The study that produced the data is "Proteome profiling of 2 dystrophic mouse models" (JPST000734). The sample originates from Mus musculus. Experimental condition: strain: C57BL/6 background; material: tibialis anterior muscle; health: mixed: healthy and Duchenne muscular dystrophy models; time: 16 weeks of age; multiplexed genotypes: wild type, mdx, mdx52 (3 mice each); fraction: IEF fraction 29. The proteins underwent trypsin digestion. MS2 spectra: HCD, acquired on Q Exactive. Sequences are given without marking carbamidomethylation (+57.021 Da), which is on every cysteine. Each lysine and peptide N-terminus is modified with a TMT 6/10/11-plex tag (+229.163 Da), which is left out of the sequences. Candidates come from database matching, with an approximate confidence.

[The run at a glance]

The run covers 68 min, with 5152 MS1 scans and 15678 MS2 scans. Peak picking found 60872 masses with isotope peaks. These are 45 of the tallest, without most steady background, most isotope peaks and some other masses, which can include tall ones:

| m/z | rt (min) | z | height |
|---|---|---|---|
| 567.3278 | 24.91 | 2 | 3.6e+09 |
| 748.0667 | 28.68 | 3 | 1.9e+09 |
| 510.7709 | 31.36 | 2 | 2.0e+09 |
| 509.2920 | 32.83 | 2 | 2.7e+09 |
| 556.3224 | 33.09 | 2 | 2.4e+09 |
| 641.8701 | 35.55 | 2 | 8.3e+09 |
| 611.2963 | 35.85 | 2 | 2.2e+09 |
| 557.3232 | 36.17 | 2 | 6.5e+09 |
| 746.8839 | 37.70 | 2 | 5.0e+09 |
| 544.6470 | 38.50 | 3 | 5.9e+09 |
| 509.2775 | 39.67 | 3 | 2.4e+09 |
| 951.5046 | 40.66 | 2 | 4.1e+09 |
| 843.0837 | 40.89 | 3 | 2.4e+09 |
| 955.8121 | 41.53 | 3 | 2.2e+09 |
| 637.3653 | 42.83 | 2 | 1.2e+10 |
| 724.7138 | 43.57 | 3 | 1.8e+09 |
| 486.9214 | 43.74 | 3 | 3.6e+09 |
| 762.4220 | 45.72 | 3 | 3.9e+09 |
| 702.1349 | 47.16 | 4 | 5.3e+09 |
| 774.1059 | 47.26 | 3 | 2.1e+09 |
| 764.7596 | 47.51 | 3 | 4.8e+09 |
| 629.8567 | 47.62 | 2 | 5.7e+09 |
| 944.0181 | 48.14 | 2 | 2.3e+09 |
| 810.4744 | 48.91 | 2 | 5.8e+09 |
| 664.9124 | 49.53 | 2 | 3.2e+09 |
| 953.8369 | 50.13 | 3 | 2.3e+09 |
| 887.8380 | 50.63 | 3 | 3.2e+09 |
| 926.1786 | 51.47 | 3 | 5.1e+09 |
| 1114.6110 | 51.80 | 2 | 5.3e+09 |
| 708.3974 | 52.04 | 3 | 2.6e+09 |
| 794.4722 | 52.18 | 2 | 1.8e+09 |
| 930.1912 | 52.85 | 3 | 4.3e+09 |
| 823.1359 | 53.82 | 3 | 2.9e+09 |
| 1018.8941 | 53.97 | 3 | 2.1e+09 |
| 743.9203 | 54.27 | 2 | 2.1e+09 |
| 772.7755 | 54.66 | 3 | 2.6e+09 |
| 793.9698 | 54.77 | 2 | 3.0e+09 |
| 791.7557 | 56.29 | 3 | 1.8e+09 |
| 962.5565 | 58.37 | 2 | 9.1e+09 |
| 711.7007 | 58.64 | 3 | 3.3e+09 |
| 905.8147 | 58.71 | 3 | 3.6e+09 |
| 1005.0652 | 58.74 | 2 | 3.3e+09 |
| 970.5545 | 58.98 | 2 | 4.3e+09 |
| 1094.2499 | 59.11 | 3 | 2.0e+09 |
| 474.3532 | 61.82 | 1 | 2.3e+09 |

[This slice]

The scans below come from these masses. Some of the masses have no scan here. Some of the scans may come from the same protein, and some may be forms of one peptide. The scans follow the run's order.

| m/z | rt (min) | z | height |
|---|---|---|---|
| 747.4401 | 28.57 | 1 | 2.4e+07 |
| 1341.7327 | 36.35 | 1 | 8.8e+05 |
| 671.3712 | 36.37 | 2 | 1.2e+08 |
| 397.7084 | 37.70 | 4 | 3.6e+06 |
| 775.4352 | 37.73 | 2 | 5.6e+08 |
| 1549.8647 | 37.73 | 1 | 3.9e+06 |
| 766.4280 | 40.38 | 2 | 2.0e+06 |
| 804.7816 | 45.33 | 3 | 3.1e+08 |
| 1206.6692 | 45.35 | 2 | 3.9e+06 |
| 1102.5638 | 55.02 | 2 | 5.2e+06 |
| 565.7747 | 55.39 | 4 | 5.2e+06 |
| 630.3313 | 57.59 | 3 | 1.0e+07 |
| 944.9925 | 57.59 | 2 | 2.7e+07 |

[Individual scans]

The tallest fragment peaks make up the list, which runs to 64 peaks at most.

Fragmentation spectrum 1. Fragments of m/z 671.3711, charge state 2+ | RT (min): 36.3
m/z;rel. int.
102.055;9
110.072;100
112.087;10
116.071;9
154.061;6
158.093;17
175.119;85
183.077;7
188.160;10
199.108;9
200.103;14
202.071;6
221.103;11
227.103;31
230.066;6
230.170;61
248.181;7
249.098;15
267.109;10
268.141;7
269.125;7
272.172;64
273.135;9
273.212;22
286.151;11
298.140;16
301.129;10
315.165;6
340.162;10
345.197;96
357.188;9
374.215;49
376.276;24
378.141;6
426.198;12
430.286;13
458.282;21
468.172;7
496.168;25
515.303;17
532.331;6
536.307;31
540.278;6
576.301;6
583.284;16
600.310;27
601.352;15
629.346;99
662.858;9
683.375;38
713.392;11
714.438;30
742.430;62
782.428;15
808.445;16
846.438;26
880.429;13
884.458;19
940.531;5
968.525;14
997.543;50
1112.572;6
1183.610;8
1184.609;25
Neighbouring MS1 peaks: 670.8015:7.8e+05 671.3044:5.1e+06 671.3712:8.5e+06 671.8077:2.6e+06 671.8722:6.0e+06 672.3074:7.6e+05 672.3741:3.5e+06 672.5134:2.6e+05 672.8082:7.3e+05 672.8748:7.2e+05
Marked peaks:
| m/z | ion |
|---|---|
| 175.119 | y1 +R |
| 374.215 | y3 +AQ |
| 600.310 | y5 +PE |
| 713.392 | y6 +L |
| 884.458 | y8 +GN |
| 997.543 | y9 +L |
| 345.197 | b1 +D |
| 458.282 | b2 +L |
| 515.303 | b3 +G |
| 629.346 | b4 +N |
| 742.430 | b5 +L |
| 968.525 | b7 +PE |
| 158.093 | y1-17 |
| 286.151 | y2-17 |
| 357.188 | y3-17 |
| 583.284 | y5-17 |
| 430.286 | a2 |
| 601.352 | a4 |
| 714.438 | a5 |
| 940.531 | a7 |
| 662.858 | precursor-17(2+) |
| 199.108 | internal PE-28 |
| 200.103 | internal AQ |
| 227.103 | internal PE |
| 298.140 | internal PEA |
| 426.198 | internal PEAQ |
| 102.055 | immonium E |
| 112.087 | immonium R-17 |
| 230.170 | cleaved tag |
Rank 1: DLGNLPEAQR
Confidence: 99%

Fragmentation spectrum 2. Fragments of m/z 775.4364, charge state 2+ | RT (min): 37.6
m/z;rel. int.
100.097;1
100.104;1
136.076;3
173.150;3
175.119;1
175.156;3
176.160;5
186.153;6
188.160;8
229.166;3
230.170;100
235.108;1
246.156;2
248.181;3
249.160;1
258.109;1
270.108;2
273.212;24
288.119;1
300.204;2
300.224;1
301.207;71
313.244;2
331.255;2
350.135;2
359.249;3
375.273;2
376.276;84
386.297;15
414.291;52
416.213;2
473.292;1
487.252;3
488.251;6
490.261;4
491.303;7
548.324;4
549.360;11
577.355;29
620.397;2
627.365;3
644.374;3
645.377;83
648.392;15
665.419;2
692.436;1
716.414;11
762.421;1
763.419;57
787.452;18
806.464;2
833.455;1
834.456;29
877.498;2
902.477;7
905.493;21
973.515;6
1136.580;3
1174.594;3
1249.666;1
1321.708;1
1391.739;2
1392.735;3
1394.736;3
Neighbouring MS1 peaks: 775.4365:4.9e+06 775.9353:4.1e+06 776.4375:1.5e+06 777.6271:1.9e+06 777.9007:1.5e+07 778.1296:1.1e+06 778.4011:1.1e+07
Marked peaks:
| m/z | ion |
|---|---|
| 376.276 | y1 +K |
| 491.303 | y2 +D |
| 548.324 | y3 +G |
| 645.377 | y4 +P |
| 716.414 | y5 +A |
| 787.452 | y6 +A |
| 902.477 | y7 +D |
| 973.515 | y8 +A |
| 1136.580 | y9 +Y |
| 1249.666 | y10 +L |
| 301.207 | b1 +A |
| 414.291 | b2 +L |
| 577.355 | b3 +Y |
| 648.392 | b4 +A |
| 763.419 | b5 +D |
| 834.456 | b6 +A |
| 905.493 | b7 +A |
| 1174.594 | b10 +PGD |
| 359.249 | y1-17 |
| 473.292 | y2-18 |
| 627.365 | y4-18 |
| 273.212 | a1 |
| 386.297 | a2 |
| 549.360 | a3 |
| 620.397 | a4 |
| 806.464 | a6 |
| 877.498 | a7 |
| 235.108 | internal YA |
| 258.109 | internal ADA |
| 270.108 | internal PGD |
| 350.135 | internal YAD |
| 136.076 | immonium Y |
| 230.170 | cleaved tag |
Rank 1: ALYADAAPGDK
Confidence: 99%

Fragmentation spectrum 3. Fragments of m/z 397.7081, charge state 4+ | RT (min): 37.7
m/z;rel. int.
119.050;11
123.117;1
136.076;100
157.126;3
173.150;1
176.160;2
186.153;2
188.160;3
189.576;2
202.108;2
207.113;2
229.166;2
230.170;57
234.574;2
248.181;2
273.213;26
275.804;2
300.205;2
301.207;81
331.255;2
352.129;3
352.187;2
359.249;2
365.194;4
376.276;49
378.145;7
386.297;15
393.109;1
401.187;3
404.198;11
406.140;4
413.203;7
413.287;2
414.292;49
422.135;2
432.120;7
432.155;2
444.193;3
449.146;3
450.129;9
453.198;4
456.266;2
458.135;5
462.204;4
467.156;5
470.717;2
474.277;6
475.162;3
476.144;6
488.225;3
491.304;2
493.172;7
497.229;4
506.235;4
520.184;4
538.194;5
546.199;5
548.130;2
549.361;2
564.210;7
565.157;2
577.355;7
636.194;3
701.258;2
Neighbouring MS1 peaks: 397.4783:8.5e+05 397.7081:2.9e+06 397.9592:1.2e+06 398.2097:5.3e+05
Against scan 2, this peptide measures about 37.95 Da heavier. Recurring here: that scan's b1, b2, b3, y1 and y2.
Marked peaks:
| m/z | ion |
|---|---|
| 376.276 | y1 +K |
| 491.304 | y2 +D |
| 470.717 | y7(2+) |
| 506.235 | y8(2+) +A |
| 301.207 | b1 +A |
| 414.292 | b2 +L |
| 577.355 | b3 +Y |
| 359.249 | y1-17 |
| 474.277 | y2-17 |
| 462.204 | y7-17(2+) |
| 497.229 | y8-18(2+) |
| 273.213 | a1 |
| 386.297 | a2 |
| 549.361 | a3 |
| 393.109 | internal D[+37.9469]AAP |
| 136.076 | immonium Y |
| 230.170 | cleaved tag |
Rank 1: ALYADAAPGDK, carrying a calcium ion in place of two protons (+37.947 Da) at an undetermined site
Confidence: 90%

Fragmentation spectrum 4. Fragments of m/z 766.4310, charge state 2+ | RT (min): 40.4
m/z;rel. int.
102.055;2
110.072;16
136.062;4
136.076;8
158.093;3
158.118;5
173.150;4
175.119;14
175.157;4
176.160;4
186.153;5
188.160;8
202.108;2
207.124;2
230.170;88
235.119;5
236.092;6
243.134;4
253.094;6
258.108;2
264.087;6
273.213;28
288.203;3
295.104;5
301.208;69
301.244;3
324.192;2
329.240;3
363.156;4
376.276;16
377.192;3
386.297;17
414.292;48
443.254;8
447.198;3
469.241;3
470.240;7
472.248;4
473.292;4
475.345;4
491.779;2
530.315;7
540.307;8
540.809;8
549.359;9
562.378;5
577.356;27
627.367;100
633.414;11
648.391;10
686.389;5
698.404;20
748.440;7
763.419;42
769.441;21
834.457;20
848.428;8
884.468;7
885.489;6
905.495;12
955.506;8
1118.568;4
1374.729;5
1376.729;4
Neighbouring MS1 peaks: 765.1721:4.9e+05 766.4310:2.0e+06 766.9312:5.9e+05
Compared with scan 2, this peptide measures about 18.01 Da lighter. Shared peaks include scan 2's b1, b2, b3, b4, b5, b6, b7 and y1. Shifted by that mass: scan 2's y2 to 473.292, y3 to 530.315, y4 to 627.367, y5 to 698.404, y6 to 769.441.
Marked peaks:
| m/z | ion |
|---|---|
| 376.276 | y1 +K |
| 473.292 | y2 +D[-18.0106] |
| 530.315 | y3 +G |
| 627.367 | y4 +P |
| 698.404 | y5 +A |
| 769.441 | y6 +A |
| 884.468 | y7 +D |
| 955.506 | y8 +A |
| 1118.568 | y9 +Y |
| 301.208 | b1 +A |
| 414.292 | b2 +L |
| 577.356 | b3 +Y |
| 648.391 | b4 +A |
| 763.419 | b5 +D |
| 834.457 | b6 +A |
| 905.495 | b7 +A |
| 273.213 | a1 |
| 386.297 | a2 |
| 549.359 | a3 |
| 258.108 | internal ADA |
| 136.076 | immonium Y |
| 230.170 | cleaved tag |
Rank 1: ALYADAAPGD[-18.0106]K
Confidence: 90%

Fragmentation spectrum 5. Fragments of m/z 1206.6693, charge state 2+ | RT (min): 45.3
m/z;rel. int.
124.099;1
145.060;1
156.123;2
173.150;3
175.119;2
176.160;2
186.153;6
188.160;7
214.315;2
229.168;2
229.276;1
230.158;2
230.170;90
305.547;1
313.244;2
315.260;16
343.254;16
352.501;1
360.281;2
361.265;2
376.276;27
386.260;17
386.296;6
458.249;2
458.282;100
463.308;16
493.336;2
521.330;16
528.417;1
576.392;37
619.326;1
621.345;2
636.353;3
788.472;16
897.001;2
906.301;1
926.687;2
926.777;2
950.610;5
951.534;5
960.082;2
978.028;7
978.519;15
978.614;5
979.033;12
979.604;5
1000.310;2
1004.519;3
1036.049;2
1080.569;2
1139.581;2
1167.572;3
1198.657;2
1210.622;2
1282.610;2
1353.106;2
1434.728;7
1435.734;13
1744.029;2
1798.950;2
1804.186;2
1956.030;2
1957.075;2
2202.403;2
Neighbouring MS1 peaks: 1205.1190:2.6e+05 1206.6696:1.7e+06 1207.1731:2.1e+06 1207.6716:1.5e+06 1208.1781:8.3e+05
Marked peaks:
| m/z | ion |
|---|---|
| 376.276 | y1 +K |
| 463.308 | y2 +S |
| 576.392 | y3 +L |
| 788.472 | y5 +PD |
| 951.534 | y6 +Y |
| 1080.569 | y7 +E |
| 1434.728 | y10 +PQE |
| 978.028 | y12(2+) +YK |
| 343.254 | b1 +L |
| 458.282 | b2 +N[+0.9840] |
| 621.345 | b3 +Y |
| 315.260 | a1 |
| 493.336 | internal YK-28 |
| 521.330 | internal YK |
| 636.353 | internal N[+0.9840]YK |
| 230.170 | cleaved tag |
Rank 1: LN[+0.9840]YKPQEEYPDLSK
Confidence: 99%

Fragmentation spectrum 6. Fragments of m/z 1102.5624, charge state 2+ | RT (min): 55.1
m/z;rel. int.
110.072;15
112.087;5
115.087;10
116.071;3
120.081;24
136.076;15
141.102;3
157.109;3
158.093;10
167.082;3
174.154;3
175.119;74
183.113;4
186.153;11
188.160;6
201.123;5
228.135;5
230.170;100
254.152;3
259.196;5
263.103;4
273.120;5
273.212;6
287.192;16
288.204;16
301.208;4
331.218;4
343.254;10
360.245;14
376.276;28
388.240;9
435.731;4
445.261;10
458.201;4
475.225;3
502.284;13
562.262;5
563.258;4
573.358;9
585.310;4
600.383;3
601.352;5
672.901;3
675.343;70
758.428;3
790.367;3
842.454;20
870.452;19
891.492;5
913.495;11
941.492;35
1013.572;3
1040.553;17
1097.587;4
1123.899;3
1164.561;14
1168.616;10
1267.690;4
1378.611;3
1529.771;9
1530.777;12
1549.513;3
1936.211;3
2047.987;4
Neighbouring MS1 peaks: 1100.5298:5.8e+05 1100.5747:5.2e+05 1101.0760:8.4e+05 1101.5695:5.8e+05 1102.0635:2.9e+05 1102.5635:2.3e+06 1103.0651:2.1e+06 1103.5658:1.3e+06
Marked peaks:
| m/z | ion |
|---|---|
| 175.119 | y1 +R |
| 475.225 | y4 +NAD |
| 562.262 | y5 +S |
| 675.343 | y6 +I |
| 790.367 | y7 +D |
| 1164.561 | y11 |
| 287.192 | b1 +G |
| 388.240 | b2 +T |
| 445.261 | b3 +G |
| 502.284 | b4 +G |
| 601.352 | b5 +V |
| 870.452 | b8 +D[-18.0106]TA |
| 941.492 | b9 +A |
| 1040.553 | b10 +V |
| 1097.587 | b11 +G |
| 1168.616 | b12 +A |
| 1267.690 | b13 +V |
| 1529.771 | b15 +FD |
| 157.109 | y1-18 |
| 158.093 | y1-17 |
| 273.120 | y2-17 |
| 458.201 | y4-17 |
| 259.196 | a1 |
| 360.245 | a2 |
| 573.358 | a5 |
| 842.454 | a8 |
| 913.495 | a9 |
| 183.113 | internal IS-18 |
| 201.123 | internal IS |
| 228.135 | internal AVG |
| 263.103 | internal FD |
| 112.087 | immonium R-17 |
| 120.081 | immonium F |
| 230.170 | cleaved tag |
| 1530.777 | b15+i |
Rank 1: GTGGVD[-18.0106]TAAVGAVFDISNADR
Confidence: 75%
Not ruled out: GTGGVDT[-18.0106]AAVGAVFDISNADR (confidence 10%)
Localization is not certain.

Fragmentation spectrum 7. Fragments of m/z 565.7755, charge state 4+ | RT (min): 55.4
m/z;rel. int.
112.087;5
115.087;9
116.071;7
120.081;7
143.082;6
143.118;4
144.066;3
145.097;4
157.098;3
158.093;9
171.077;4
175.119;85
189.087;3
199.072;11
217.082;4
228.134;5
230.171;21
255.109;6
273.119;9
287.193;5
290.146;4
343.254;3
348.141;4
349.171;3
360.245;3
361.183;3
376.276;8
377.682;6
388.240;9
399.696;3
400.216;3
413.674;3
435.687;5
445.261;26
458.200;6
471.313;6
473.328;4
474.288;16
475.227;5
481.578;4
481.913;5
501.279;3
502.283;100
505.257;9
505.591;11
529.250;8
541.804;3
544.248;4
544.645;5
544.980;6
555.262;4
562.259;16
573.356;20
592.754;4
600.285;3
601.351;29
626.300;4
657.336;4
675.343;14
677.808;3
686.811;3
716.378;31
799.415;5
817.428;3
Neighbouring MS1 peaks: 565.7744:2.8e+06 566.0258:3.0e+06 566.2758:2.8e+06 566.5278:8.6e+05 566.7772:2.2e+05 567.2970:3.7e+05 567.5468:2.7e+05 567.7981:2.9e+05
Marked peaks:
| m/z | ion |
|---|---|
| 175.119 | y1 +R |
| 290.146 | y2 +D |
| 361.183 | y3 +A |
| 475.227 | y4 +N |
| 562.259 | y5 +S |
| 675.343 | y6 +I |
| 686.811 | y13(2+) |
| 287.193 | b1 +G |
| 388.240 | b2 +T |
| 445.261 | b3 +G |
| 502.283 | b4 +G |
| 601.351 | b5 +V |
| 716.378 | b6 +D |
| 817.428 | b7 +T |
| 158.093 | y1-17 |
| 273.119 | y2-17 |
| 458.200 | y4-17 |
| 544.248 | y5-18 |
| 657.336 | y6-18 |
| 592.754 | y11-18(2+) |
| 677.808 | y13-18(2+) |
| 799.415 | b7-18 |
| 360.245 | a2 |
| 474.288 | a4 |
| 573.356 | a5 |
| 115.087 | internal AA-28 |
| 143.082 | internal AA |
| 157.098 | internal GV |
| 189.087 | internal DT-28 |
| 199.072 | internal DT-18 |
| 217.082 | internal DT |
| 228.134 | internal AVG |
| 112.087 | immonium R-17 |
| 120.081 | immonium F |
| 230.171 | cleaved tag |
Rank 1: GTGGVDTAAVGAVFDISNADR and a potassium ion in place of a proton (+37.956 Da), position not fixed by the fragments
Confidence: 90%

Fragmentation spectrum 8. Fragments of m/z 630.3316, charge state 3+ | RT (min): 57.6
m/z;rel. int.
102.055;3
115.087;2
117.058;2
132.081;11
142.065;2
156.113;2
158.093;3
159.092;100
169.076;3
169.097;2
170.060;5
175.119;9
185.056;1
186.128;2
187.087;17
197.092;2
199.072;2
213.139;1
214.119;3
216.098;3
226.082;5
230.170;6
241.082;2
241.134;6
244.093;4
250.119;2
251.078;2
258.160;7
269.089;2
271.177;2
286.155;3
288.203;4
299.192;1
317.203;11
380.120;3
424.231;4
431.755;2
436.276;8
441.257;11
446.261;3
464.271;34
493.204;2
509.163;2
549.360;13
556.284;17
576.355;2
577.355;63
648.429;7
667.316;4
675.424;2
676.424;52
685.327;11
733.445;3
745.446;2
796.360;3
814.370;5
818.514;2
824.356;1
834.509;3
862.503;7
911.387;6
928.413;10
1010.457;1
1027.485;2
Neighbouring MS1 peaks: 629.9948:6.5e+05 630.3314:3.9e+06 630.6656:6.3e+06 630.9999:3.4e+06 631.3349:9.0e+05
Marked peaks:
| m/z | ion |
|---|---|
| 175.119 | y1 +R |
| 288.203 | y2 +L |
| 441.257 | y3 +H[+15.9949] |
| 556.284 | y4 +D |
| 685.327 | y5 +E |
| 814.370 | y6 +E |
| 928.413 | y7 +N |
| 1027.485 | y8 +V |
| 317.203 | b1 +S |
| 464.271 | b2 +F |
| 577.355 | b3 +L |
| 676.424 | b4 +V |
| 862.503 | b5 +W |
| 158.093 | y1-17 |
| 271.177 | y2-17 |
| 424.231 | y3-17 |
| 667.316 | y5-18 |
| 796.360 | y6-18 |
| 911.387 | y7-17 |
| 1010.457 | y8-17 |
| 446.261 | b2-18 |
| 436.276 | a2 |
| 549.360 | a3 |
| 648.429 | a4 |
| 834.509 | a5 |
| 214.119 | internal VN |
| 216.098 | internal NE-28 |
| 226.082 | internal NE-18 |
| 244.093 | internal NE |
| 258.160 | internal VW-28 |
| 269.089 | internal DH[+15.9949] |
| 286.155 | internal VW |
| 102.055 | immonium E |
| 159.092 | immonium W |
| 230.170 | cleaved tag |
Rank 1: SFLVWVNEEDH[+15.9949]LR
Confidence: 75%
Not ruled out: something unlisted (confidence 25%)

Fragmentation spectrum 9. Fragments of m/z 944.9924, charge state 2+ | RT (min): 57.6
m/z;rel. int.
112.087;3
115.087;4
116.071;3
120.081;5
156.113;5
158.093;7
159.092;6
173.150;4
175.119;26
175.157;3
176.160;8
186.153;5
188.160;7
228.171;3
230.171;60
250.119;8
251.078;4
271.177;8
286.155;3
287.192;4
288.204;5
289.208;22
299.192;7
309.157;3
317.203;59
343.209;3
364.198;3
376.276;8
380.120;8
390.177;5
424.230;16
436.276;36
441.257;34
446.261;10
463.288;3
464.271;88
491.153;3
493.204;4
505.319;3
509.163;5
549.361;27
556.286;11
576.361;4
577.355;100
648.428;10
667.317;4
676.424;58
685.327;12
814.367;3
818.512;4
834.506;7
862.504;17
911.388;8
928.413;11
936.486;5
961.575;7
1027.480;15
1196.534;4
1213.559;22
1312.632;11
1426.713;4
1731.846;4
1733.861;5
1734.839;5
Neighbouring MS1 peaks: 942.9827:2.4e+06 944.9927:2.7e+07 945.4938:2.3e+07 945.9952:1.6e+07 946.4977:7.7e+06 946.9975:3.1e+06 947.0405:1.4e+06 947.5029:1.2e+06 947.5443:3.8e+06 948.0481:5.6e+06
Marked peaks:
| m/z | ion |
|---|---|
| 175.119 | y1 +R |
| 288.204 | y2 +L |
| 441.257 | y3 +H[+15.9949] |
| 556.286 | y4 +D |
| 685.327 | y5 +E |
| 814.367 | y6 +E |
| 928.413 | y7 +N |
| 1027.480 | y8 +V |
| 1213.559 | y9 +W |
| 1312.632 | y10 +V |
| 317.203 | b1 +S |
| 464.271 | b2 +F |
| 577.355 | b3 +L |
| 676.424 | b4 +V |
| 862.504 | b5 +W |
| 961.575 | b6 +V |
| 158.093 | y1-17 |
| 271.177 | y2-17 |
| 424.230 | y3-17 |
| 667.317 | y5-18 |
| 911.388 | y7-17 |
| 1196.534 | y9-17 |
| 446.261 | b2-18 |
| 289.208 | a1 |
| 436.276 | a2 |
| 549.361 | a3 |
| 648.428 | a4 |
| 834.506 | a5 |
| 936.486 | precursor-17(2+) |
| 286.155 | internal VW |
| 112.087 | immonium R-17 |
| 120.081 | immonium F |
| 159.092 | immonium W |
| 230.171 | cleaved tag |
Rank 1: SFLVWVNEEDH[+15.9949]LR
Confidence: 90%

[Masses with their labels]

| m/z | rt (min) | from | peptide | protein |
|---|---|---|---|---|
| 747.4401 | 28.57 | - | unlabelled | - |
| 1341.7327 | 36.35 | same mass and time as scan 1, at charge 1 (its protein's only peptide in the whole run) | DLGNLPEAQR | Stbd1 (rests on one peptide) |
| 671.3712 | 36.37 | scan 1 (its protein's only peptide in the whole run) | DLGNLPEAQR | Stbd1 (rests on one peptide) |
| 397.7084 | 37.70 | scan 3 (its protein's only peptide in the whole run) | ALYADAAPGDK, carrying a calcium ion in place of two protons (+37.947 Da) at an undetermined site | Srl (rests on one peptide) |
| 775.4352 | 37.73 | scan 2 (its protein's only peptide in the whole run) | ALYADAAPGDK | Srl (rests on one peptide) |
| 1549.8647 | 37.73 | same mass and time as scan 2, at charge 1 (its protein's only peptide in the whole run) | ALYADAAPGDK | Srl (rests on one peptide) |
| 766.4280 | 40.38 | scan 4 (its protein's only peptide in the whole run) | ALYADAAPGD[-18.0106]K | Srl (rests on one peptide) |
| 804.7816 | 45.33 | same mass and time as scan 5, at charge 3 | LN[+0.9840]YKPQEEYPDLSK | Ckm |
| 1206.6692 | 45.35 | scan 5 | LN[+0.9840]YKPQEEYPDLSK | Ckm |
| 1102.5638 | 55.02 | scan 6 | GTGGVD[-18.0106]TAAVGAVFDISNADR (site uncertain) | Ckm |
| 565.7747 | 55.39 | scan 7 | GTGGVDTAAVGAVFDISNADR with a potassium ion in place of a proton (+37.956 Da); the site is not settled | Ckm |
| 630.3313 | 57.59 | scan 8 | SFLVWVNEEDH[+15.9949]LR (uncertain) | Ckm, if the peptide is right |
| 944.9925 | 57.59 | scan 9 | SFLVWVNEEDH[+15.9949]LR | Ckm |

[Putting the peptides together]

- Scans 5, 6, 7 and 9: 3 peptides of Creatine kinase M-type (Ckm, P07310). These scans cover residues 12-25, 224-236 and 321-341 of its 381 residues. Scan 8 may belong here too.